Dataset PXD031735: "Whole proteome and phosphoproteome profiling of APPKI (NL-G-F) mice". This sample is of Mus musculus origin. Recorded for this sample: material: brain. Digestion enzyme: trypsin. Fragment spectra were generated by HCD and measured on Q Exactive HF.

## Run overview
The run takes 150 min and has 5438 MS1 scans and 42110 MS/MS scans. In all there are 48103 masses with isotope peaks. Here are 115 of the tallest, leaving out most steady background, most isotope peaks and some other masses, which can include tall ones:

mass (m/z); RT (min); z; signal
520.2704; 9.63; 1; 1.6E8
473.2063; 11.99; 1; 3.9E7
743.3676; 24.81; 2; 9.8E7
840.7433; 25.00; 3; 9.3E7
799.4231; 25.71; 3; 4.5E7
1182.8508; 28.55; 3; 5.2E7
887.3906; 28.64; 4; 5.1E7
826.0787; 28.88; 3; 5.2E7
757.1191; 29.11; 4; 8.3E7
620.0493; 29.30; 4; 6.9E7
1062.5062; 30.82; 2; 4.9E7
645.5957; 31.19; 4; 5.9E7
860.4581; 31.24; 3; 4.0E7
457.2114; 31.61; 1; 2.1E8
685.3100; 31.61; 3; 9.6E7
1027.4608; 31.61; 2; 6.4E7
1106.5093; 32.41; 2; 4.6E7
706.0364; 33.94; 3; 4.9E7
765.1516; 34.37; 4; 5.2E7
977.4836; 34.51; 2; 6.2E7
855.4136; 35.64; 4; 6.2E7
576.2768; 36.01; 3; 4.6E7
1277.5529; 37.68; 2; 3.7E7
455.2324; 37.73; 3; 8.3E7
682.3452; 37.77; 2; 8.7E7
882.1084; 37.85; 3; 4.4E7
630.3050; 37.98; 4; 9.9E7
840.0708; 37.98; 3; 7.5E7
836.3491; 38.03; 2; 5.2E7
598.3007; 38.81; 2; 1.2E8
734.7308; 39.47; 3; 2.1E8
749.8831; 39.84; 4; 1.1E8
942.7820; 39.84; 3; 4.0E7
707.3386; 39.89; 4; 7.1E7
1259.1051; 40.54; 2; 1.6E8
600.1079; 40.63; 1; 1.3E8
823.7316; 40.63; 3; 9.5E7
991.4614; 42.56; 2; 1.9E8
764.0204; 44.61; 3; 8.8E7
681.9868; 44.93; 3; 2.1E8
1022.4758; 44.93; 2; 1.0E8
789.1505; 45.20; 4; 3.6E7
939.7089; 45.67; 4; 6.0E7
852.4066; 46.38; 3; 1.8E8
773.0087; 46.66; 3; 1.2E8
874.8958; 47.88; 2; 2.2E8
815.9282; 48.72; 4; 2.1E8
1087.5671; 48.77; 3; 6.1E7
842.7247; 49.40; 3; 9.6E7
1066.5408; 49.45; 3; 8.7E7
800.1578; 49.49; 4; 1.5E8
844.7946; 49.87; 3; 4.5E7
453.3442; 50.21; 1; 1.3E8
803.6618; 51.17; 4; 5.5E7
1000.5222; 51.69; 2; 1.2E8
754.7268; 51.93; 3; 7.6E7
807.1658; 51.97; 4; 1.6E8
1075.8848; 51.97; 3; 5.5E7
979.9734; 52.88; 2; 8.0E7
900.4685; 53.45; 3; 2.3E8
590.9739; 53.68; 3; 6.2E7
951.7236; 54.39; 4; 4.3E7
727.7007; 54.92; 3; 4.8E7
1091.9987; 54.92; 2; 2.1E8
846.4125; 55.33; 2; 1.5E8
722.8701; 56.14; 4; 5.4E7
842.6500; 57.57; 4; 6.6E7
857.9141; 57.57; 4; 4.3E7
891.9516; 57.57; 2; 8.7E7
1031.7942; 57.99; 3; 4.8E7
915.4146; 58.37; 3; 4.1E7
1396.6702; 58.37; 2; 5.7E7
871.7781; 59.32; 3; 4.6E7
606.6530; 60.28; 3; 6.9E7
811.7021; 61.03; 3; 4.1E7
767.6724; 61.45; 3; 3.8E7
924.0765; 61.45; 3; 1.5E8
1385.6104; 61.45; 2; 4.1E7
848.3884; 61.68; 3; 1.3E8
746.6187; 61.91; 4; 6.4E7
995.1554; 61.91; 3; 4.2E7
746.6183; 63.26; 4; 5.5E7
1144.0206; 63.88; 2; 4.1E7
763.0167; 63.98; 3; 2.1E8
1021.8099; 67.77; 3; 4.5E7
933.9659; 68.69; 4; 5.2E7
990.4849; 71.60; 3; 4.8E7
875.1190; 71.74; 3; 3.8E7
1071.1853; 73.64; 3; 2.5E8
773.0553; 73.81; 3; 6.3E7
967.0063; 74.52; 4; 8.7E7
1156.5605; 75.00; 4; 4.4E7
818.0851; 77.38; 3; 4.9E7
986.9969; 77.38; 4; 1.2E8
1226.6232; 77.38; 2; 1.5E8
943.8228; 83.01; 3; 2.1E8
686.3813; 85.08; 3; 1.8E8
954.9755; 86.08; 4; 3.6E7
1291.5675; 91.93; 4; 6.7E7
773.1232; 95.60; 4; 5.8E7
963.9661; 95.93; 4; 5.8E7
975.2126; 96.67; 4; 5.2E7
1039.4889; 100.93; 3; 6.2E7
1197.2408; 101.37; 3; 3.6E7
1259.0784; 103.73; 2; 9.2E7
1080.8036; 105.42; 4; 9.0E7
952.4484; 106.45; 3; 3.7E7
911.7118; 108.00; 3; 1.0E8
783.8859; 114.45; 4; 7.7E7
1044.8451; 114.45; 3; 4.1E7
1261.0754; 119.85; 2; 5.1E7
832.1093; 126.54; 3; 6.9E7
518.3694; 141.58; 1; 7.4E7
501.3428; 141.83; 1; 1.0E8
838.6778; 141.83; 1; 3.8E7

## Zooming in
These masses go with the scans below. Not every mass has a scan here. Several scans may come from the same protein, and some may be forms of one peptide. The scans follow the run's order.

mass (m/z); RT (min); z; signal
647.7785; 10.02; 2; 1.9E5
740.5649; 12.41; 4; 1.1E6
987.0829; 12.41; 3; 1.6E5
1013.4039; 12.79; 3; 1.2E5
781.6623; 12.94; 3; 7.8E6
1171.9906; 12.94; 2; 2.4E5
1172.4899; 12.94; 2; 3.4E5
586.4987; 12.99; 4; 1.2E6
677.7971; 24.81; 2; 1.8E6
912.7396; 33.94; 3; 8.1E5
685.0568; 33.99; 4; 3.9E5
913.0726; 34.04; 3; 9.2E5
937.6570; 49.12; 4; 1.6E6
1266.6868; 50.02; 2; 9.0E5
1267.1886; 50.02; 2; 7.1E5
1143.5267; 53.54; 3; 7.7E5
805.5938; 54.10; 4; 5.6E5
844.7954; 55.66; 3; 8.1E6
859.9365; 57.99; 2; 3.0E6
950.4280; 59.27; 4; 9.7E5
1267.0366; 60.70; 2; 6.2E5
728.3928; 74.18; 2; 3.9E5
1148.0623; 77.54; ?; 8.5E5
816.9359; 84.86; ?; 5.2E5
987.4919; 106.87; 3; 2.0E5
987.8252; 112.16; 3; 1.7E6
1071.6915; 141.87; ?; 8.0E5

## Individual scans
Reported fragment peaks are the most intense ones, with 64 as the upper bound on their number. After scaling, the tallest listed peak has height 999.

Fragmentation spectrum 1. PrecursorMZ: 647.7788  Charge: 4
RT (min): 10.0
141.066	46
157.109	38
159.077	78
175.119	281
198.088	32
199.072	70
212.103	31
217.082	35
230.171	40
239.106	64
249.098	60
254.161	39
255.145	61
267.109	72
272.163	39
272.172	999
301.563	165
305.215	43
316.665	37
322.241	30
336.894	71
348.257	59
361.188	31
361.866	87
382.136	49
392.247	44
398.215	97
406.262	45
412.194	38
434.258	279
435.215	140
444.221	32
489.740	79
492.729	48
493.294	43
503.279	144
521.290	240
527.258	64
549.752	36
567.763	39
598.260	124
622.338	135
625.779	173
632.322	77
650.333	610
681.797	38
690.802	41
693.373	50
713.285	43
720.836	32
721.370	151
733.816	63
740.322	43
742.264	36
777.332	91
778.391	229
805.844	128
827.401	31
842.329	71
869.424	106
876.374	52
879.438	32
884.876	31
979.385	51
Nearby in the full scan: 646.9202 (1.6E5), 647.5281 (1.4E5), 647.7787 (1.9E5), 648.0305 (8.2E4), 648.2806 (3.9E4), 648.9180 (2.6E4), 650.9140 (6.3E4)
Possible peptides:
  (tmtpro)-ESEAGTGSSEHEDGEREGS(ph)PR with an M+1 precursor - 0.99
Ions assigned: 175.119 is y1, 272.172 is y2, 434.258 is b1, 521.290 is b2, 650.333 is b3, 721.370 is b4, 778.391 is b5, 879.438 is b6, 157.109 is y1-H2O, 254.161 is y2-H2O, 255.145 is y2-NH3, 398.215 is y4-H3PO4, 527.258 is y5-H3PO4, 869.424 is y8-H3PO4, 435.215 is y8-H3PO4++, 492.729 is y9-H3PO4++, 625.779 is y11-H3PO4++, 733.816 is y13-H3PO4++, 777.332 is y14-H3PO4++, 805.844 is y15-H3PO4++, 884.876 is y17-H3PO4++, 503.279 is b2-H2O, 632.322 is b3-H2O, 406.262 is a1, 493.294 is a2, 622.338 is a3, 693.373 is a4, 141.066 is int GT-H2O, 159.077 is int GT, 199.072 is int SE-H2O, 217.082 is int SE, 249.098 is int EH-H2O, 267.109 is int EH, 382.136 is int HED, 305.215 is cleaved tag

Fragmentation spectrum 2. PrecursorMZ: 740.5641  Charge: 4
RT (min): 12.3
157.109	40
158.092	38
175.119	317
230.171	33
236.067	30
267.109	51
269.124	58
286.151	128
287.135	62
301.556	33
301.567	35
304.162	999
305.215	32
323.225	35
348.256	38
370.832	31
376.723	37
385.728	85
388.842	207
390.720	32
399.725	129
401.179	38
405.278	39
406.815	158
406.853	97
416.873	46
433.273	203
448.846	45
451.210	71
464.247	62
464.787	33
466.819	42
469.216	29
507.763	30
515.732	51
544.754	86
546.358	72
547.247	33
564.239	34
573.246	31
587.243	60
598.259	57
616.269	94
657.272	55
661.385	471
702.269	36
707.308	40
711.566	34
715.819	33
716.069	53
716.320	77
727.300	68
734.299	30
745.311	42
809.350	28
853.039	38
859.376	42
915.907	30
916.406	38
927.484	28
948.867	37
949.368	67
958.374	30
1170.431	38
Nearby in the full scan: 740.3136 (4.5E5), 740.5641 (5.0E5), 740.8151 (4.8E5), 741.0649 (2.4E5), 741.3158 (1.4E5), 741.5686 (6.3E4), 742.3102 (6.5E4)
Possible peptides:
  (tmtpro)-QLDHESDDADREDEERS(ph)QDER with an M+1 precursor - 0.99
Ions assigned: 175.119 is y1, 304.162 is y2, 547.247 is y4, 433.273 is b1, 546.358 is b2, 661.385 is b3, 399.725 is b4++, 927.484 is b5, 464.247 is b5++, 507.763 is b6++, 715.819 is b10++, 915.907 is b13++, 157.109 is y1-H2O, 158.092 is y1-NH3, 286.151 is y2-H2O, 287.135 is y2-NH3, 401.179 is y3-H2O, 616.269 is y5-H3PO4, 451.210 is y7-H3PO4++, 515.732 is y8-H3PO4++, 573.246 is y9-H3PO4++, 390.720 is b4-H2O++, 707.308 is b10-NH3++, 405.278 is a1, 267.109 is int HE, 305.215 is cleaved tag, 716.320 is b10++ isotope, 916.406 is b13++ isotope

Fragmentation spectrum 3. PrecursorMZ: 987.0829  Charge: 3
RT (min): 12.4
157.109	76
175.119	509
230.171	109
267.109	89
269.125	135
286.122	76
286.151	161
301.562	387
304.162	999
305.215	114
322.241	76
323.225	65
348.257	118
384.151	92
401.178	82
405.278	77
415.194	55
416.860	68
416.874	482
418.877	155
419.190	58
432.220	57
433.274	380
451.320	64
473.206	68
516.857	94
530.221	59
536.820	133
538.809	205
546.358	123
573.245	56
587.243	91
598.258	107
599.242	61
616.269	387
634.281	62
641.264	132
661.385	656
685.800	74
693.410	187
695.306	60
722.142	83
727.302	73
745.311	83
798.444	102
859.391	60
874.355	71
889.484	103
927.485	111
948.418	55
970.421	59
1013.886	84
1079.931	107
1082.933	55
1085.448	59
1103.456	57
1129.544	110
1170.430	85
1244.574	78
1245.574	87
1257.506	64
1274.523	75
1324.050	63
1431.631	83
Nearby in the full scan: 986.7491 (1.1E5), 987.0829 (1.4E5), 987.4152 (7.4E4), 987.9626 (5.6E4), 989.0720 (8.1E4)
Possible peptides:
  (tmtpro)-QLDHESDDADREDEERS(ph)QDER with an M+1 precursor - 0.85
  (tmtpro)-QLDHES(ph)DDADREDEERSQDER with an M+1 precursor - 0.10
Ions assigned (best match): 175.119 is y1, 304.162 is y2, 419.190 is y3, 433.274 is b1, 546.358 is b2, 661.385 is b3, 798.444 is b4, 927.485 is b5, 1129.544 is b7, 1244.574 is b8, 157.109 is y1-H2O, 286.151 is y2-H2O, 401.178 is y3-H2O, 530.221 is y4-NH3, 616.269 is y5-H3PO4, 573.245 is y9-H3PO4++, 1274.523 is y10-H3PO4, 405.278 is a1, 267.109 is int HE, 415.194 is int EER, 305.215 is cleaved tag, 1245.574 is b8 isotope

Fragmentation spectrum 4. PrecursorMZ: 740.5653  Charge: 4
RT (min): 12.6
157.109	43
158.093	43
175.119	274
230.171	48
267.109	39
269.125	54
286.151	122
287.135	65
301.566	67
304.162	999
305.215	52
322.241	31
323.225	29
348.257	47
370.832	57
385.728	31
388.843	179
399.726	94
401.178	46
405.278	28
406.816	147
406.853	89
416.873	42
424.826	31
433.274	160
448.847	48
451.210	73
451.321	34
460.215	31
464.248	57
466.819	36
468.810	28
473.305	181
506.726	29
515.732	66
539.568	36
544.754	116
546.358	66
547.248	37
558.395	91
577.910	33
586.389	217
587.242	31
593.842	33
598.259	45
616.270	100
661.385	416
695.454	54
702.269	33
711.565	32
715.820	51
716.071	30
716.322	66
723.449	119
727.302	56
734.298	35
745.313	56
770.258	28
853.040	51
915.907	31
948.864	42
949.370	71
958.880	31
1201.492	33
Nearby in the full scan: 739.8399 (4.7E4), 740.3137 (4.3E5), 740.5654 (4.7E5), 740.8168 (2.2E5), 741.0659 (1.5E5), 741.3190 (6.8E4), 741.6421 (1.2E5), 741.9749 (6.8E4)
Possible peptides:
  (tmtpro)-QLDHESDDADREDEERS(ph)QDER with an M+1 precursor - 0.98
Ions assigned: 175.119 is y1, 304.162 is y2, 547.248 is y4, 433.274 is b1, 546.358 is b2, 661.385 is b3, 399.726 is b4++, 464.248 is b5++, 715.820 is b10++, 915.907 is b13++, 157.109 is y1-H2O, 158.093 is y1-NH3, 286.151 is y2-H2O, 287.135 is y2-NH3, 401.178 is y3-H2O, 616.270 is y5-H3PO4, 451.210 is y7-H3PO4++, 515.732 is y8-H3PO4++, 405.278 is a1, 267.109 is int HE, 305.215 is cleaved tag, 716.322 is b10++ isotope

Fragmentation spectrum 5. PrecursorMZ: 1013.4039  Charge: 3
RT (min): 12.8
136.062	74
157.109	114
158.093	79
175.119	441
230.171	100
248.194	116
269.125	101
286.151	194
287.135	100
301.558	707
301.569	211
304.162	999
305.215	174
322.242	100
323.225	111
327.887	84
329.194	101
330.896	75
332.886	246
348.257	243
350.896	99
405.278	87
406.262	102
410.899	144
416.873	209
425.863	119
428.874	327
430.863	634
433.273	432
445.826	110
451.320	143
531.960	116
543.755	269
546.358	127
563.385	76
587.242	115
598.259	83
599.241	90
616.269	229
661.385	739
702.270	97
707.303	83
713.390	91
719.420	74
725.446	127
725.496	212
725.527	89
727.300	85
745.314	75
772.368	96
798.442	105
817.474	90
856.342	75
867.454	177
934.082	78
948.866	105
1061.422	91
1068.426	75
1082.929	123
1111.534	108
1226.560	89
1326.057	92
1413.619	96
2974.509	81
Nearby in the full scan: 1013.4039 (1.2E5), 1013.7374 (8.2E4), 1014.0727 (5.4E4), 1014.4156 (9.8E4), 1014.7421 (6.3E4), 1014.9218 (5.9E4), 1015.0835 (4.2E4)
Possible peptides:
  (tmtpro)-QLDHES(ph)DDADREDEERS(ph)QDER - 0.99
Ions assigned: 175.119 is y1, 304.162 is y2, 433.273 is b1, 546.358 is b2, 661.385 is b3, 798.442 is b4, 157.109 is y1-H2O, 158.093 is y1-NH3, 286.151 is y2-H2O, 287.135 is y2-NH3, 616.269 is y5-H3PO4, 772.368 is y6-H3PO4, 1111.534 is b7-H3PO4, 1226.560 is b8-H3PO4, 405.278 is a1, 305.215 is cleaved tag

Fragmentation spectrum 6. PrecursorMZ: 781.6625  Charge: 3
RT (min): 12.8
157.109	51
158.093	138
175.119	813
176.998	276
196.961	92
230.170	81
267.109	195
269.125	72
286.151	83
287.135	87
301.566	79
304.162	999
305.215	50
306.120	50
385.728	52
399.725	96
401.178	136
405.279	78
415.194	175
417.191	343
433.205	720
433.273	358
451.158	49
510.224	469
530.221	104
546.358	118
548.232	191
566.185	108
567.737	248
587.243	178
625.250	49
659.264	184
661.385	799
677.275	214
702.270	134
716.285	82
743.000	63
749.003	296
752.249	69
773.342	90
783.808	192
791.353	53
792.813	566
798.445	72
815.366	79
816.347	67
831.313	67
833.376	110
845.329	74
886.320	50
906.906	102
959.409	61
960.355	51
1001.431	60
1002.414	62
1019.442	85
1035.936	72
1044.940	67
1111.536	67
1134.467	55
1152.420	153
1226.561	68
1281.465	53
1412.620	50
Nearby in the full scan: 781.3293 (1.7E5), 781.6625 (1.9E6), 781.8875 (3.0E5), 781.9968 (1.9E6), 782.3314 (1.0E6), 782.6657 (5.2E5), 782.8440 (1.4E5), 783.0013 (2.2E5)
Relative to scan 5, the neutral mass is about 695.22 Da lighter. Recurring here: that scan's b1, b2, b3, b4, y1 and y2.
Possible peptides:
  (tmtpro)-QLDHES(ph)DDADREDEER - 0.99
Ions assigned: 175.119 is y1, 304.162 is y2, 433.205 is y3, 548.232 is y4, 677.275 is y5, 833.376 is y6, 417.191 is y6++, 1019.442 is y8, 510.224 is y8++, 1134.467 is y9, 567.737 is y9++, 625.250 is y10++, 433.273 is b1, 546.358 is b2, 661.385 is b3, 798.445 is b4, 399.725 is b4++, 157.109 is y1-H2O, 158.093 is y1-NH3, 286.151 is y2-H2O, 287.135 is y2-NH3, 415.194 is y3-H2O, 530.221 is y4-H2O, 659.264 is y5-H2O, 815.366 is y6-H2O, 816.347 is y6-NH3, 1001.431 is y8-H2O, 1002.414 is y8-NH3, 792.813 is y13-H3PO4++, 1111.536 is b7-H3PO4, 1226.561 is b8-H3PO4, 1412.620 is b10-H3PO4, 906.906 is b13-H3PO4++, 1035.936 is b15-H3PO4++, 405.279 is a1, 749.003 is precursor-H3PO4+++, 267.109 is int HE, 401.178 is int DRE, 305.215 is cleaved tag

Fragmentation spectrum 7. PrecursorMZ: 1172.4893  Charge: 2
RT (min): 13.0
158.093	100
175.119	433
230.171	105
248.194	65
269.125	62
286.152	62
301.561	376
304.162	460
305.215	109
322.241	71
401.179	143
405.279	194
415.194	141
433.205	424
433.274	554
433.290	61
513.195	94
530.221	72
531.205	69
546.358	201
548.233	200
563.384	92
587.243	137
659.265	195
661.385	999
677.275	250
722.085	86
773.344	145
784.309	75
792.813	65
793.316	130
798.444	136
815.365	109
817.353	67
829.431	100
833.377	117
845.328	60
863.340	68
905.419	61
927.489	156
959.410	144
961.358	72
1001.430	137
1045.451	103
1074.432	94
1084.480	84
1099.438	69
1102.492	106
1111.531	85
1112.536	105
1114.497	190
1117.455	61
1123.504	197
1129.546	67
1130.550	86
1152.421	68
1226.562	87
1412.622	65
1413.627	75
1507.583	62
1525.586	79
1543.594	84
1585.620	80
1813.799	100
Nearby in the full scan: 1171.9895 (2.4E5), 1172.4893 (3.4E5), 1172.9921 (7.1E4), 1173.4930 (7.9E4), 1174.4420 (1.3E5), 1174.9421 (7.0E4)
Possible peptides:
  (tmtpro)-QLDHES(ph)DDADREDEER with an M+1 precursor - 0.99
Ions assigned: 175.119 is y1, 304.162 is y2, 433.205 is y3, 548.233 is y4, 677.275 is y5, 833.377 is y6, 433.274 is b1, 546.358 is b2, 661.385 is b3, 798.444 is b4, 927.489 is b5, 158.093 is y1-NH3, 286.152 is y2-H2O, 415.194 is y3-H2O, 530.221 is y4-H2O, 531.205 is y4-NH3, 659.265 is y5-H2O, 815.365 is y6-H2O, 1001.430 is y8-H2O, 792.813 is y13-H3PO4++, 1111.531 is b7-H3PO4, 1226.562 is b8-H3PO4, 1412.622 is b10-H3PO4, 405.279 is a1, 401.179 is int DRE, 305.215 is cleaved tag, 793.316 is y13-H3PO4++ isotope, 1112.536 is b7-H3PO4 isotope, 1413.627 is b10-H3PO4 isotope

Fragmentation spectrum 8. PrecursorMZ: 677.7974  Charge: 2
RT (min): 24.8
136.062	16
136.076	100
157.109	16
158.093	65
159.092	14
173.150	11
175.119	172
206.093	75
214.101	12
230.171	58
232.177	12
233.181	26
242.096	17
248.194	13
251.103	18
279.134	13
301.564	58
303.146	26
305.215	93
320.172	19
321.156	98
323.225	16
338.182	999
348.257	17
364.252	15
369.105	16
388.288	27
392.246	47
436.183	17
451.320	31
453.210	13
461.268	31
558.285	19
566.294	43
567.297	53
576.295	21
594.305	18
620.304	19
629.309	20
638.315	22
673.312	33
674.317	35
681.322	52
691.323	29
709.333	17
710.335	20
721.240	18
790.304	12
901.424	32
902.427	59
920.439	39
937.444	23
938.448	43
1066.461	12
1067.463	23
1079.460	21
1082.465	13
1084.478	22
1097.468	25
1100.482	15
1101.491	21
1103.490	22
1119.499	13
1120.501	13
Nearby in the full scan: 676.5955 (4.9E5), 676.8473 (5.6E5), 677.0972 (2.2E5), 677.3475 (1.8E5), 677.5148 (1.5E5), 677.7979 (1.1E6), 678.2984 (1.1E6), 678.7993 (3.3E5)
Possible peptides:
  (tmtpro)-SS(ph)DDIDYR - 0.95
Ions assigned: 175.119 is y1, 338.182 is y2, 453.210 is y3, 566.294 is y4, 681.322 is y5, 392.246 is b1, 157.109 is y1-H2O, 158.093 is y1-NH3, 320.172 is y2-H2O, 321.156 is y2-NH3, 436.183 is y3-NH3, 461.268 is b2-H3PO4, 576.295 is b3-H3PO4, 691.323 is b4-H3PO4, 364.252 is a1, 136.076 is imm(Y), 305.215 is cleaved tag

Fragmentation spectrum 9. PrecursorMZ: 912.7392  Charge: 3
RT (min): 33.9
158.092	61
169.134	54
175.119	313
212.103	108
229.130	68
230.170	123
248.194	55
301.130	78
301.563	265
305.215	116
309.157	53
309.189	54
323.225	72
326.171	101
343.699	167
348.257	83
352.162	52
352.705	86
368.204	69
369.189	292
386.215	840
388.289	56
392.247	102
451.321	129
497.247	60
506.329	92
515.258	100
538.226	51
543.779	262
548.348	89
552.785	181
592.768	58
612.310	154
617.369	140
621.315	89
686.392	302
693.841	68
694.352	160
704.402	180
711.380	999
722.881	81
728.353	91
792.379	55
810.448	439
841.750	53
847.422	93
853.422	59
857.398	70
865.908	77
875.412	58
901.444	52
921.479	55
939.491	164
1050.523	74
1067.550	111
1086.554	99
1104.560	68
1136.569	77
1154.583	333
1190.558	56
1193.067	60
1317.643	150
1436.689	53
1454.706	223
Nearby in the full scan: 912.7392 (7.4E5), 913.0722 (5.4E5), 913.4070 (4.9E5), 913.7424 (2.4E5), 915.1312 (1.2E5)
Possible peptides:
  (tmtpro)-SRS(ph)SPSTDHY(ph)SQEVPVEPNR - 0.20
  (tmtpro)-SRS(ph)SPS(ph)TDHYSQEVPVEPNR - 0.20
  (tmtpro)-SRS(ph)SPSTDHYS(ph)QEVPVEPNR - 0.15
  (tmtpro)-SRS(ph)SPST(ph)DHYSQEVPVEPNR - 0.10
Ions assigned (best match): 175.119 is y1, 386.215 is y3, 515.258 is y4, 711.380 is y6, 810.448 is y7, 939.491 is y8, 1067.550 is y9, 1154.583 is y10, 392.247 is b1, 548.348 is b2, 158.092 is y1-NH3, 368.204 is y3-H2O, 369.189 is y3-NH3, 497.247 is y4-H2O, 694.352 is y6-NH3, 921.479 is y8-H2O, 1050.523 is y9-NH3, 1136.569 is y10-H2O, 617.369 is b3-H3PO4, 309.189 is b3-H3PO4++, 704.402 is b4-H3PO4, 352.705 is b4-H3PO4++, 1104.560 is b8-H3PO4, 552.785 is b8-H3PO4++, 592.768 is b8-H2O++, 621.315 is b9-H3PO4++, 212.103 is int PN, 326.171 is int EVP, 538.226 is int PSTDH, 305.215 is cleaved tag

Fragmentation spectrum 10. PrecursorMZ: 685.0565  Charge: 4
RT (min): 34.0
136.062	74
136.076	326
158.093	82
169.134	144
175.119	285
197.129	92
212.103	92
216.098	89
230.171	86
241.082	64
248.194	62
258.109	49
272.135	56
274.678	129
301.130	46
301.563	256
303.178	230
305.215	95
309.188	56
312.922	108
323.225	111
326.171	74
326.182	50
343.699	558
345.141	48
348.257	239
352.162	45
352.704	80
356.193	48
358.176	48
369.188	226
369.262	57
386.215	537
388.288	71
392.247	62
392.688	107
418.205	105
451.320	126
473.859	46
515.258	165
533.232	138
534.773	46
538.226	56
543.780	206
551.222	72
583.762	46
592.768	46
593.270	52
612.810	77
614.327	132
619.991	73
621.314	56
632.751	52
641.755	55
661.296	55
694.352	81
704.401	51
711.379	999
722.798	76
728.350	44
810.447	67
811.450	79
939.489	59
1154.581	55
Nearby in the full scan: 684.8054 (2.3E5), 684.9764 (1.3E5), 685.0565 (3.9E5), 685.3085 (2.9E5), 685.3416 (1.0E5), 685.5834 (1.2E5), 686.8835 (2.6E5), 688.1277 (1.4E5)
Possible peptides:
  (tmtpro)-SRS(ph)SPS(ph)TDHYSQEVPVEPNR with an M+1 precursor - 0.40
  (tmtpro)-SRS(ph)SPST(ph)DHYSQEVPVEPNR with an M+1 precursor - 0.30
  (tmtpro)-SRS(ph)S(ph)PSTDHYSQEVPVEPNR with an M+1 precursor - 0.10
  (tmtpro)-SRSS(ph)PS(ph)TDHYSQEVPVEPNR with an M+1 precursor - 0.10
Ions assigned (best match): 175.119 is y1, 386.215 is y3, 515.258 is y4, 614.327 is y5, 711.379 is y6, 356.193 is y6++, 810.447 is y7, 939.489 is y8, 1154.581 is y10, 392.247 is b1, 274.678 is b2++, 358.176 is b3++, 641.755 is b8++, 473.859 is b9+++, 158.093 is y1-NH3, 272.135 is y2-NH3, 369.188 is y3-NH3, 694.352 is y6-NH3, 309.188 is b3-H3PO4++, 704.401 is b4-H3PO4, 352.704 is b4-H3PO4++, 392.688 is b4-H2O++, 592.768 is b8-H3PO4++, 632.751 is b8-H2O++, 661.296 is b9-H3PO4++, 169.134 is int VP-CO, 197.129 is int VP, 212.103 is int PN, 216.098 is int SQ, 258.109 is int QE, 301.130 is int HY, 326.171 is int EVP, 345.141 is int SQE, 136.076 is imm(Y), 305.215 is cleaved tag, 593.270 is b8-H3PO4++ isotope, 811.450 is y7 isotope

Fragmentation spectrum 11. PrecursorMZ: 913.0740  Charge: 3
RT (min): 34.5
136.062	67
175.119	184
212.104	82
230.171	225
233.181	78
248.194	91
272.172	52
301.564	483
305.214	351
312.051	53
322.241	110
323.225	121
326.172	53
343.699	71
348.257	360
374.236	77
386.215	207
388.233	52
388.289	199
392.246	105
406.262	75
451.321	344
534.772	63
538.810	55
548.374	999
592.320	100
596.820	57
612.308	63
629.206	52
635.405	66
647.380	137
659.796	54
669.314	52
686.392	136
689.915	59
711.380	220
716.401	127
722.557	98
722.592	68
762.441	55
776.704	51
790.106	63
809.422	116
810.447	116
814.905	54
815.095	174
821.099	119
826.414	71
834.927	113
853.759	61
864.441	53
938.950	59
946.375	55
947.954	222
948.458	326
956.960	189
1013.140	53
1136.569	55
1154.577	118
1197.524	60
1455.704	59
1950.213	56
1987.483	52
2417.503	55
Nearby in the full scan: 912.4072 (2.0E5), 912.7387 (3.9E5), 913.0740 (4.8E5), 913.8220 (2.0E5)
Possible peptides:
  (tmtpro)-SRSS(ph)PSTDHY(ph)SQEVPVEPNR with an M+1 precursor - 0.15
  (tmtpro)-SRS(ph)SPSTDHY(ph)SQEVPVEPNR with an M+1 precursor - 0.15
  (tmtpro)-SRS(ph)S(ph)PSTDHYSQEVPVEPNR with an M+1 precursor - 0.10
  (tmtpro)-SRSSPS(ph)TDHY(ph)SQEVPVEPNR with an M+1 precursor - 0.05
Ions assigned (best match): 175.119 is y1, 386.215 is y3, 711.380 is y6, 810.447 is y7, 1154.577 is y10, 392.246 is b1, 1136.569 is y10-H2O, 305.214 is cleaved tag

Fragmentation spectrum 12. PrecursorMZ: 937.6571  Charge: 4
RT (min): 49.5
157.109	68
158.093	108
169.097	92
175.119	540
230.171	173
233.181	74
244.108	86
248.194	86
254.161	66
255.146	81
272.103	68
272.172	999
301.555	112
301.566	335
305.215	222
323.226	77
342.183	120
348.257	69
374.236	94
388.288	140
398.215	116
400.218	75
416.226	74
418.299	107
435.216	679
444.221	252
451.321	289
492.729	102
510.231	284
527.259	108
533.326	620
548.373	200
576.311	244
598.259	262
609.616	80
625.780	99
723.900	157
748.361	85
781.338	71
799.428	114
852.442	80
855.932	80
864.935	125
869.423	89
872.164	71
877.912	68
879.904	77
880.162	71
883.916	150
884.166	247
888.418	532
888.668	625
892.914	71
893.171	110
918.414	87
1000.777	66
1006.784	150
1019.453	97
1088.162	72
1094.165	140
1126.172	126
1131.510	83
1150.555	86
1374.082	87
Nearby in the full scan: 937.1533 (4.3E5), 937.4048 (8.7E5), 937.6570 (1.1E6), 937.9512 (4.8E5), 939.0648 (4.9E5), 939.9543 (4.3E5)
Possible peptides:
  (tmtpro)-LDHELS(ph)LDRESEAGTGSSEHEDGEREGS(ph)PR with an M+2 precursor - 0.30
  (tmtpro)-LDHELSLDRESEAGTGS(ph)SEHEDGEREGS(ph)PR with an M+2 precursor - 0.20
  (tmtpro)-LDHELSLDRESEAGTGSS(ph)EHEDGEREGS(ph)PR with an M+2 precursor - 0.15
  (tmtpro)-LDHELSLDRES(ph)EAGTGSSEHEDGEREGS(ph)PR with an M+2 precursor - 0.15
Ions assigned (best match): 175.119 is y1, 272.172 is y2, 781.338 is y6, 418.299 is b1, 533.326 is b2, 799.428 is b4, 400.218 is b4++, 157.109 is y1-H2O, 158.093 is y1-NH3, 254.161 is y2-H2O, 255.146 is y2-NH3, 398.215 is y4-H3PO4, 527.259 is y5-H3PO4, 342.183 is y6-H3PO4++, 869.423 is y8-H3PO4, 435.216 is y8-H3PO4++, 492.729 is y9-H3PO4++, 625.780 is y11-H3PO4++, 855.932 is b12-H3PO4++, 1150.555 is b19-H3PO4++, 305.215 is cleaved tag

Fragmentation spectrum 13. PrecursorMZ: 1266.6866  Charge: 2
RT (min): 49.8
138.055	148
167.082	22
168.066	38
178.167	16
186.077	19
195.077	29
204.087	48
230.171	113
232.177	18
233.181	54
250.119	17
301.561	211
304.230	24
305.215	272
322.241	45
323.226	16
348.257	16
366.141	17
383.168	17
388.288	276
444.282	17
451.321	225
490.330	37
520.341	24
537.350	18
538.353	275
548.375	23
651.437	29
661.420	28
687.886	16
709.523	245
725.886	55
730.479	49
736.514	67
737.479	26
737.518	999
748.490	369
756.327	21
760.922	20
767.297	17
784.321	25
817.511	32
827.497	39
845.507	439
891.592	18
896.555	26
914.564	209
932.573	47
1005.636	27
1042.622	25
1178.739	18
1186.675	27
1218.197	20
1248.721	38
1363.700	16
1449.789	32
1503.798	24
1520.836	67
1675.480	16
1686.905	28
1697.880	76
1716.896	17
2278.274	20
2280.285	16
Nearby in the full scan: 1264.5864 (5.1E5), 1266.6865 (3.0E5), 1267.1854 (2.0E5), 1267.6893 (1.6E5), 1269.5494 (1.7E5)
Possible peptides:
  (tmtpro)-K(tmtpro)PGNNEGSGAPS(ph)PLSK(tmtpro) - 0.99
Ions assigned: 451.321 is y1, 538.353 is y2, 651.437 is y3, 748.490 is y4, 737.518 is b1, 891.592 is b3, 1005.636 is b4, 1248.721 is b6, 1449.789 is b9, 1520.836 is b10, 760.922 is b10++, 520.341 is y2-H2O, 730.479 is y4-H2O, 817.511 is y5-H3PO4, 914.564 is y6-H3PO4, 1042.622 is y8-H3PO4, 1186.675 is y10-H3PO4, 1697.880 is y15-H3PO4, 687.886 is b8-H2O++, 1503.798 is b10-NH3, 1686.905 is b12-H3PO4, 709.523 is a1, 383.168 is int PGNN, 305.215 is cleaved tag

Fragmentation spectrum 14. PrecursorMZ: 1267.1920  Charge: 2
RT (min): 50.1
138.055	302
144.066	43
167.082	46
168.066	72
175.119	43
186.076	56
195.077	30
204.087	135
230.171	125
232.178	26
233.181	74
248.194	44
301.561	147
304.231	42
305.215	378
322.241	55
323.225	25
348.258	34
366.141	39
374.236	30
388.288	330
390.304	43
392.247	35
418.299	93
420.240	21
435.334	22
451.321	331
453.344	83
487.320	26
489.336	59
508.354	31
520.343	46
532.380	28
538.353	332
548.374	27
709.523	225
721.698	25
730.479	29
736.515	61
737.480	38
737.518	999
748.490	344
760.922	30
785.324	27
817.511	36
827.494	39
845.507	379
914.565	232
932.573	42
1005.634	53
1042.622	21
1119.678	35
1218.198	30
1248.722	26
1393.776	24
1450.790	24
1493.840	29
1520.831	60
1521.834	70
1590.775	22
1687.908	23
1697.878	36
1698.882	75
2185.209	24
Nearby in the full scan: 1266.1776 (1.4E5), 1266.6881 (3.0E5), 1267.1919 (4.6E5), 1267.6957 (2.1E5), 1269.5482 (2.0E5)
Possible peptides:
  (tmtpro)-K(tmtpro)PGNNEGSGAPS(ph)PLSK(tmtpro) with an M+1 precursor - 0.95
Ions assigned: 451.321 is y1, 538.353 is y2, 748.490 is y4, 737.518 is b1, 1005.634 is b4, 1119.678 is b5, 1248.722 is b6, 1520.831 is b10, 760.922 is b10++, 520.343 is y2-H2O, 730.479 is y4-H2O, 817.511 is y5-H3PO4, 914.565 is y6-H3PO4, 1042.622 is y8-H3PO4, 1697.878 is y15-H3PO4, 709.523 is a1, 305.215 is cleaved tag, 1521.834 is b10 isotope, 1698.882 is y15-H3PO4 isotope

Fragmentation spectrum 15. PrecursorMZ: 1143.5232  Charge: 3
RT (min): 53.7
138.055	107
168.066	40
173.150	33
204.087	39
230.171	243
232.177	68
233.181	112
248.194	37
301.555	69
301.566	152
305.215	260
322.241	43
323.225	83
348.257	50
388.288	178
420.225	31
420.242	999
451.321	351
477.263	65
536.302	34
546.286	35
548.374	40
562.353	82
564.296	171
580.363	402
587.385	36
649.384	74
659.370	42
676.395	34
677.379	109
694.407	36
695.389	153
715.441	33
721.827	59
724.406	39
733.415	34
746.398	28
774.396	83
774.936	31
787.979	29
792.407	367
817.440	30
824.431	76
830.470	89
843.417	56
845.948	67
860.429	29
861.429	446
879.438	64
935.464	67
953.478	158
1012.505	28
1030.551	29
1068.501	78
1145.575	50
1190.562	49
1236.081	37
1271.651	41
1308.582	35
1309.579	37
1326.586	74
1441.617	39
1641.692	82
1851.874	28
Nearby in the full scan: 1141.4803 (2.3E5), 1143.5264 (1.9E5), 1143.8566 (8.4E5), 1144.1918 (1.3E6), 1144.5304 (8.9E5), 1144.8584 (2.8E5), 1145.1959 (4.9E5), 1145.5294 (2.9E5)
Possible peptides:
  (tmtpro)-NGSLDS(ph)PGK(tmtpro)QDAEDEEDEEDEK(tmtpro) - 0.90
Ions assigned: 451.321 is y1, 580.363 is y2, 695.389 is y3, 824.431 is y4, 953.478 is y5, 1068.501 is y6, 1326.586 is y8, 1441.617 is y9, 1641.692 is y11, 1236.081 is y16++, 676.395 is b4, 562.353 is y2-H2O, 677.379 is y3-H2O, 935.464 is y5-H2O, 1308.582 is y8-H2O, 546.286 is b3-NH3, 659.370 is b4-NH3, 774.396 is b5-NH3, 587.385 is int PGK(tmtpro), 715.441 is int PGK(tmtpro)Q, 733.415 is int GK(tmtpro)QD, 830.470 is int PGK(tmtpro)QD, 305.215 is cleaved tag, 1309.579 is y8-H2O isotope

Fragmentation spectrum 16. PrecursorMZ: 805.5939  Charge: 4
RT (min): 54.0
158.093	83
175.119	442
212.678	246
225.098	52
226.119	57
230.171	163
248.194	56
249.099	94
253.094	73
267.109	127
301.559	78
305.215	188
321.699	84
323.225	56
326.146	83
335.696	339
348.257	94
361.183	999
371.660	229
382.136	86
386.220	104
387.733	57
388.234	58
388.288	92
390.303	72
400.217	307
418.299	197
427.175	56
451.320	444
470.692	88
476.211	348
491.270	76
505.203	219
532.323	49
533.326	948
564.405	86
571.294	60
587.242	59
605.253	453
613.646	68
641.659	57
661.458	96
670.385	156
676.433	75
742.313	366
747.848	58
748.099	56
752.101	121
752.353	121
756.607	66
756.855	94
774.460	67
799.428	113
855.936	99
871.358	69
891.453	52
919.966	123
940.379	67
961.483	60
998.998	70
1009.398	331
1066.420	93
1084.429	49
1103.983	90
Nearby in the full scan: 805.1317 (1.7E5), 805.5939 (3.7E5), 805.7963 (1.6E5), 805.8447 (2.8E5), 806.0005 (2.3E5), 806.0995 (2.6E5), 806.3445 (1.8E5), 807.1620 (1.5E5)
Possible peptides:
  (tmtpro)-LDHELS(ph)LDRESEAGTGSS(ph)EHEDGER - 0.75
  (tmtpro)-LDHELSLDRES(ph)EAGTGSS(ph)EHEDGER - 0.15
Ions assigned (best match): 175.119 is y1, 361.183 is y3, 476.211 is y4, 605.253 is y5, 742.313 is y6, 371.660 is y6++, 871.358 is y7, 418.299 is b1, 533.326 is b2, 670.385 is b3, 335.696 is b3++, 799.428 is b4, 400.217 is b4++, 158.093 is y1-NH3, 587.242 is y5-H2O, 427.175 is y7-H2O++, 940.379 is y8-H3PO4, 470.692 is y8-H3PO4++, 1084.429 is y10-H3PO4, 491.270 is b6-H3PO4++, 855.936 is b12-H3PO4++, 891.453 is b13-H3PO4++, 919.966 is b14-H3PO4++, 998.998 is b16-H3PO4++, 390.303 is a1, 225.098 is int DH-CO, 249.099 is int HE-H2O, 253.094 is int DH, 267.109 is int HE, 382.136 is int DHE, 305.215 is cleaved tag

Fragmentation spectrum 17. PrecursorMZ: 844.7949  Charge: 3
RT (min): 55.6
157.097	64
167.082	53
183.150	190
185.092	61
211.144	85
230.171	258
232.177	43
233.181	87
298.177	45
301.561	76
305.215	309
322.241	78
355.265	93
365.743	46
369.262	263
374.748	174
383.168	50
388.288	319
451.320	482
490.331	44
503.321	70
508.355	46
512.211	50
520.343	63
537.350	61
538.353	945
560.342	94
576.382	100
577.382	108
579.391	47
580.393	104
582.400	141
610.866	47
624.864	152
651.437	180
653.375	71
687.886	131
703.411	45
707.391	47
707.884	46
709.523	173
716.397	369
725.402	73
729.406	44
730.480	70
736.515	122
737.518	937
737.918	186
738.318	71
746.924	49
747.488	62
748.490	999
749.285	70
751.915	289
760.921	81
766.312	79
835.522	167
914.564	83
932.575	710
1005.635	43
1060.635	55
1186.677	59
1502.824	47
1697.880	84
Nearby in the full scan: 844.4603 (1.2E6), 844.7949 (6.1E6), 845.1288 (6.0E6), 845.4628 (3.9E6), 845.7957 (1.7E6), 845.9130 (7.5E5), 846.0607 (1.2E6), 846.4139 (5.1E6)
Same neutral mass as scan 13, at another charge, but 6 min later. A modification may sit on another residue here, which would move the fragments between the two sites. Recurring here: scan 13's b1, b4, y1, y2, y3 and y4.
Possible peptides:
  (tmtpro)-K(tmtpro)PGNNEGS(ph)GAPSPLSK(tmtpro) - 0.99
Ions assigned: 451.320 is y1, 538.353 is y2, 651.437 is y3, 748.490 is y4, 374.748 is y4++, 835.522 is y5, 932.575 is y6, 1060.635 is y8, 737.518 is b1, 369.262 is b1++, 1005.635 is b4, 503.321 is b4++, 560.342 is b5++, 624.864 is b6++, 653.375 is b7++, 520.343 is y2-H2O, 730.480 is y4-H2O, 365.743 is y4-H2O++, 914.564 is y6-H2O, 1186.677 is y10-H3PO4, 687.886 is b8-H3PO4++, 716.397 is b9-H3PO4++, 1502.824 is b10-H3PO4, 751.915 is b10-H3PO4++, 709.523 is a1, 157.097 is int PS-CO, 167.082 is int PS-H2O, 183.150 is int PL-CO, 185.092 is int PS, 211.144 is int PL, 298.177 is int SPL, 383.168 is int PGNN, 512.211 is int PGNNE, 305.215 is cleaved tag

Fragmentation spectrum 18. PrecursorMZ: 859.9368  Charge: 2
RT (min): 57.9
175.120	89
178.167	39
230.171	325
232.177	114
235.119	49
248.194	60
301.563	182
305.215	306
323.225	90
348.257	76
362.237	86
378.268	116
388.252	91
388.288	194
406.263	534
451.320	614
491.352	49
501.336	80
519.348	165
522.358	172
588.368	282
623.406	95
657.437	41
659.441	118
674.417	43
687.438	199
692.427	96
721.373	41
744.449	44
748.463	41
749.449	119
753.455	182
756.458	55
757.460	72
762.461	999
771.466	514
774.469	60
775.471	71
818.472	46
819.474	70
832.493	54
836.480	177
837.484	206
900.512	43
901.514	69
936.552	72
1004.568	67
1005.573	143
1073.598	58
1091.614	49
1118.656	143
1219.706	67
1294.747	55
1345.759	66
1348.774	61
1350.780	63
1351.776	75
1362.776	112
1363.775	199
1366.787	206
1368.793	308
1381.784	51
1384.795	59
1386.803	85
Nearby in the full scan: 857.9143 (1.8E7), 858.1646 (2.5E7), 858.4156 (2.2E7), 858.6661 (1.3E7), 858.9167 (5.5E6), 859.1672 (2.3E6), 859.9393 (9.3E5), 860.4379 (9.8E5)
Possible peptides:
  (tmtpro)-TIS(ph)VSGS(ph)TAK(tmtpro) - 0.95
Ions assigned: 451.320 is y1, 522.358 is y2, 623.406 is y3, 406.263 is b1, 519.348 is b2, 692.427 is y4-H3PO4, 749.449 is y5-H3PO4, 836.480 is y6-H3PO4, 501.336 is b2-H2O, 588.368 is b3-H3PO4, 687.438 is b4-H3PO4, 774.469 is b5-H3PO4, 378.268 is a1, 491.352 is a2, 305.215 is cleaved tag

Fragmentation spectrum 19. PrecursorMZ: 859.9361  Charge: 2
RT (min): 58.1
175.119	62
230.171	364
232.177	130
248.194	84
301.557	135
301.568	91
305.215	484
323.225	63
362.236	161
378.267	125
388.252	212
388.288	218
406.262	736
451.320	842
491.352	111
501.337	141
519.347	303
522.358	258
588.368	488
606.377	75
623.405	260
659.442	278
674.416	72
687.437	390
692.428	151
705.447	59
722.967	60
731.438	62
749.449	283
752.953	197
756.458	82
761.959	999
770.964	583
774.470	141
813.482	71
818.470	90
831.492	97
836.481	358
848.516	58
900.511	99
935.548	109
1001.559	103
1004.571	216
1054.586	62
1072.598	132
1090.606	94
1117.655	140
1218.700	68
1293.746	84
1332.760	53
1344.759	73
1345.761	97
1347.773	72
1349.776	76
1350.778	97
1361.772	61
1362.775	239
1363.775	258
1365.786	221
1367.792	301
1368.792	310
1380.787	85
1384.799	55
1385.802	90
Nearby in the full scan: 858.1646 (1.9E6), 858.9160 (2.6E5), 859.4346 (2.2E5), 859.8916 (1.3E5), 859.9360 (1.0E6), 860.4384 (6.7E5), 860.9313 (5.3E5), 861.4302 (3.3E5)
Same precursor as scan 18 and at about the same time. Recurring here: scan 18's b1, b2, y1, y2 and y3.
Possible peptides:
  (tmtpro)-TIS(ph)VSGS(ph)TAK(tmtpro) - 0.95
Ions assigned: 451.320 is y1, 522.358 is y2, 623.405 is y3, 406.262 is b1, 519.347 is b2, 606.377 is y3-NH3, 692.428 is y4-H3PO4, 749.449 is y5-H3PO4, 836.481 is y6-H3PO4, 935.548 is y7-H3PO4, 501.337 is b2-H2O, 588.368 is b3-H3PO4, 687.437 is b4-H3PO4, 774.470 is b5-H3PO4, 831.492 is b6-H3PO4, 378.267 is a1, 491.352 is a2, 305.215 is cleaved tag

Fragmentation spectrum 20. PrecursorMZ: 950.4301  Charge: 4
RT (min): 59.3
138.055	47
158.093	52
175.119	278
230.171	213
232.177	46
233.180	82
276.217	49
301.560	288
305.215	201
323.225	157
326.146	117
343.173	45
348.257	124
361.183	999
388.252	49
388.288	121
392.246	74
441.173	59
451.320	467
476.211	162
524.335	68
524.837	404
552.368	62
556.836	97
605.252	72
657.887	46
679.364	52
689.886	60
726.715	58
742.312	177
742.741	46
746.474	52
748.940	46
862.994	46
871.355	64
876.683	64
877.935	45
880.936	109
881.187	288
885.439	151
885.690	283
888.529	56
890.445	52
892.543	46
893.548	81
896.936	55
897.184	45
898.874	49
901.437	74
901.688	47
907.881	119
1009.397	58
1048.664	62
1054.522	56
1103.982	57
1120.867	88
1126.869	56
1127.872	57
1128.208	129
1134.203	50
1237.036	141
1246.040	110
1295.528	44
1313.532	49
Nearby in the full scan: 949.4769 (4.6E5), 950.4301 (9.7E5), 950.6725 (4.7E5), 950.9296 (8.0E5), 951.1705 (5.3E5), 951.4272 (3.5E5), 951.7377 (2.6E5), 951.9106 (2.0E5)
Possible peptides:
  (tmtpro)-M(ox)K(tmtpro)LDHELS(ph)LDRESEAGTGSS(ph)EHEDGER - 0.35
  (tmtpro)-M(ox)K(tmtpro)LDHELS(ph)LDRESEAGTGS(ph)SEHEDGER - 0.20
  (tmtpro)-M(ox)K(tmtpro)LDHELS(ph)LDRESEAGT(ph)GSSEHEDGER - 0.10
  (tmtpro)-M(ox)K(tmtpro)LDHELSLDRES(ph)EAGTGSS(ph)EHEDGER - 0.05
Ions assigned (best match): 175.119 is y1, 361.183 is y3, 476.211 is y4, 605.252 is y5, 742.312 is y6, 871.355 is y7, 556.836 is b4++, 689.886 is b6++, 158.093 is y1-NH3, 343.173 is y3-H2O, 1313.532 is y13-H3PO4, 907.881 is y17-H3PO4++, 1048.664 is b4-CH4SO, 305.215 is cleaved tag

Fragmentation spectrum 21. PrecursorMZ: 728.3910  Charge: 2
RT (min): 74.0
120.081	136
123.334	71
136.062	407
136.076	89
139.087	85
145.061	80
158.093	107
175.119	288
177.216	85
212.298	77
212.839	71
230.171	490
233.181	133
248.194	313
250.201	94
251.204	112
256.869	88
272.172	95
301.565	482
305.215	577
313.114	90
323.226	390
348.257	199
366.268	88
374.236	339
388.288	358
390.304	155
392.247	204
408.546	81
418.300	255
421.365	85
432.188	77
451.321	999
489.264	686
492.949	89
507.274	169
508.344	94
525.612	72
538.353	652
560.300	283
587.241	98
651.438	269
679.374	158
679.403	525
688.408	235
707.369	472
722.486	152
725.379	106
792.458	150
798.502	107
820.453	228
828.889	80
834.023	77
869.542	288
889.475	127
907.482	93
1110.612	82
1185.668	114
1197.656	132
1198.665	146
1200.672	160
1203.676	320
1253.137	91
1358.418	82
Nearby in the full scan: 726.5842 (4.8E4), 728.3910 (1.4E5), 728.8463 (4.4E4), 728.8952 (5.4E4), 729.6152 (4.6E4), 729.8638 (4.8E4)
Possible peptides:
  (tmtpro)-S(ph)DAFLSK(tmtpro) - 0.99
Ions assigned: 451.321 is y1, 538.353 is y2, 651.438 is y3, 798.502 is y4, 869.542 is y5, 587.241 is b2, 489.264 is b2-H3PO4, 560.300 is b3-H3PO4, 707.369 is b4-H3PO4, 820.453 is b5-H3PO4, 907.482 is b6-H3PO4, 679.403 is precursor-H3PO4++, 120.081 is imm(F), 305.215 is cleaved tag

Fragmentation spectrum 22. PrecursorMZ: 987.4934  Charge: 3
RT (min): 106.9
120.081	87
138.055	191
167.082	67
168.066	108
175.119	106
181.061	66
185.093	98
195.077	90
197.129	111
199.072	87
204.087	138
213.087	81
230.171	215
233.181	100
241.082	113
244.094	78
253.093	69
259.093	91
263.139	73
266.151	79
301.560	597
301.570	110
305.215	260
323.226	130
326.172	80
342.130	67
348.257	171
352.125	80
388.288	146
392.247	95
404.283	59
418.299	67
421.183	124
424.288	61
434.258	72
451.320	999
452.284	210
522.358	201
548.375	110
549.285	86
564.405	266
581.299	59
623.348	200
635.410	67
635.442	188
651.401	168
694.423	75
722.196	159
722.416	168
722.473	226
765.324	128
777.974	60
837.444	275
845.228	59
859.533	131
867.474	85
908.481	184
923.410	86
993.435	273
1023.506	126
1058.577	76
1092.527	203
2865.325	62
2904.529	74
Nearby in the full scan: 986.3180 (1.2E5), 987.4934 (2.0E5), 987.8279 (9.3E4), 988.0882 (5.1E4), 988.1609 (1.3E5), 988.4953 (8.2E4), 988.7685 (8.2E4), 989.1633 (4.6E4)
Possible peptides:
  (tmtpro)-FGNVDADS(ph)PVEETIQDHSALK(tmtpro) - 0.90
  (tmtpro)-FGNVDADSPVEET(ph)IQDHSALK(tmtpro) - 0.10
Ions assigned (best match): 451.320 is y1, 564.405 is y2, 635.442 is y3, 722.473 is y4, 859.533 is y5, 452.284 is b1, 623.348 is b3, 722.416 is b4, 837.444 is b5, 908.481 is b6, 1023.506 is b7, 1092.527 is b8-H3PO4, 424.288 is a1, 694.423 is a4, 326.172 is int PVE, 120.081 is imm(F), 305.215 is cleaved tag

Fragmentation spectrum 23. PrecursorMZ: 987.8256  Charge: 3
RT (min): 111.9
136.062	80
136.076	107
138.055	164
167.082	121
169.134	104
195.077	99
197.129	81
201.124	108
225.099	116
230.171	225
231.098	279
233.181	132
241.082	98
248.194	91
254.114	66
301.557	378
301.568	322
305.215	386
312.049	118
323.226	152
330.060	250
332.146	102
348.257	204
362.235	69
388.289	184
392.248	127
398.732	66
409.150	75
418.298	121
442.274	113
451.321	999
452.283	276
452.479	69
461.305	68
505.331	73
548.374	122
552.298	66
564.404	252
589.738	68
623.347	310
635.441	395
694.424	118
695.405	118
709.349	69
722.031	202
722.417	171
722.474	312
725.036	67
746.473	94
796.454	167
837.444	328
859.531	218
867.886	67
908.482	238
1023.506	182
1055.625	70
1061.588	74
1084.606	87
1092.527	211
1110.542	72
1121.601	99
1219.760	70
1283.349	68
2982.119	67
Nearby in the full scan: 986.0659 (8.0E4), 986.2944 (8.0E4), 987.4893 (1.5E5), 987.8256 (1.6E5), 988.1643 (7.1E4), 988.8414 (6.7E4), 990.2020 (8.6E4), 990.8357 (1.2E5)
Possible peptides:
  (tmtpro)-FGNVDADS(ph)PVEETIQDHSALK(tmtpro) with an M+1 precursor - 0.65
  (tmtpro)-FGNVDADSPVEET(ph)IQDHSALK(tmtpro) with an M+1 precursor - 0.35
Ions assigned (best match): 451.321 is y1, 564.404 is y2, 635.441 is y3, 722.474 is y4, 859.531 is y5, 452.283 is b1, 623.347 is b3, 722.417 is b4, 837.444 is b5, 908.482 is b6, 1023.506 is b7, 1084.606 is y7-H2O, 1092.527 is b8-H3PO4, 694.424 is a4, 305.215 is cleaved tag

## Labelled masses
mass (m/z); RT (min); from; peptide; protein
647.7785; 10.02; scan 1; (tmtpro)-ESEAGTGSSEHEDGEREGS(ph)PR with an M+1 precursor; Dmxl2
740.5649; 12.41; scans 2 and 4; (tmtpro)-QLDHESDDADREDEERS(ph)QDER with an M+1 precursor; Dmxl2
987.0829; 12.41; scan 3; (tmtpro)-QLDHESDDADREDEERS(ph)QDER with an M+1 precursor (site uncertain); Dmxl2
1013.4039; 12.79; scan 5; (tmtpro)-QLDHES(ph)DDADREDEERS(ph)QDER; Dmxl2
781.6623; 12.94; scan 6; (tmtpro)-QLDHES(ph)DDADREDEER; Dmxl2
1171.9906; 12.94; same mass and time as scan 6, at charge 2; (tmtpro)-QLDHES(ph)DDADREDEER; Dmxl2
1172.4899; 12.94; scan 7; (tmtpro)-QLDHES(ph)DDADREDEER with an M+1 precursor; Dmxl2
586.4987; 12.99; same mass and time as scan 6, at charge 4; (tmtpro)-QLDHES(ph)DDADREDEER; Dmxl2
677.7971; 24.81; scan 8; (tmtpro)-SS(ph)DDIDYR; Dmxl2
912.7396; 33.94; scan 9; (tmtpro)-SRS(ph)SPSTDHY(ph)SQEVPVEPNR (only a guess); Shroom2, if the peptide is right
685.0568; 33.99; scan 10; (tmtpro)-SRS(ph)SPS(ph)TDHYSQEVPVEPNR with an M+1 precursor (site uncertain); Shroom2
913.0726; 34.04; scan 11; (tmtpro)-SRSS(ph)PSTDHY(ph)SQEVPVEPNR with an M+1 precursor (only a guess); Shroom2, if the peptide is right
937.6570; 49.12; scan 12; (tmtpro)-LDHELS(ph)LDRESEAGTGSSEHEDGEREGS(ph)PR with an M+2 precursor (only a guess); Dmxl2, if the peptide is right
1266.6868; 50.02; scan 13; (tmtpro)-K(tmtpro)PGNNEGSGAPS(ph)PLSK(tmtpro); Snap91
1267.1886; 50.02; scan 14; (tmtpro)-K(tmtpro)PGNNEGSGAPS(ph)PLSK(tmtpro) with an M+1 precursor; Snap91
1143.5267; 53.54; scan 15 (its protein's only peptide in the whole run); (tmtpro)-NGSLDS(ph)PGK(tmtpro)QDAEDEEDEEDEK(tmtpro); Nudc (rests on one peptide)
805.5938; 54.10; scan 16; (tmtpro)-LDHELS(ph)LDRESEAGTGSS(ph)EHEDGER (site uncertain); Dmxl2
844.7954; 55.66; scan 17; (tmtpro)-K(tmtpro)PGNNEGS(ph)GAPSPLSK(tmtpro); Snap91
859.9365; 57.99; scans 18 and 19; (tmtpro)-TIS(ph)VSGS(ph)TAK(tmtpro); Dmxl2
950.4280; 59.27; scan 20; (tmtpro)-M(ox)K(tmtpro)LDHELS(ph)LDRESEAGTGSS(ph)EHEDGER (only a guess); Dmxl2, if the peptide is right
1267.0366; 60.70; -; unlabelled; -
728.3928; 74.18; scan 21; (tmtpro)-S(ph)DAFLSK(tmtpro); Dmxl2
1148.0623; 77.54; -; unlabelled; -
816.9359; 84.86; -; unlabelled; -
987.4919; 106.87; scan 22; (tmtpro)-FGNVDADS(ph)PVEETIQDHSALK(tmtpro) (site uncertain); Dmxl2
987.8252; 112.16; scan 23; (tmtpro)-FGNVDADS(ph)PVEETIQDHSALK(tmtpro) with an M+1 precursor (site uncertain); Dmxl2
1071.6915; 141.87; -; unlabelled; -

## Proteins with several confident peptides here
- Scans 1, 2, 3, 4, 5, 6, 7, 8, 16, 18, 19, 21, 22 and 23: 8 peptides of DmX-like protein 2 (Dmxl2, Q8BPN8). These scans cover residues 418-438, 446-475, 1152-1158, 1281-1301, 1397-1406 and 2707-2714 of its 3032 residues. Scans 12 and 20 may belong here too.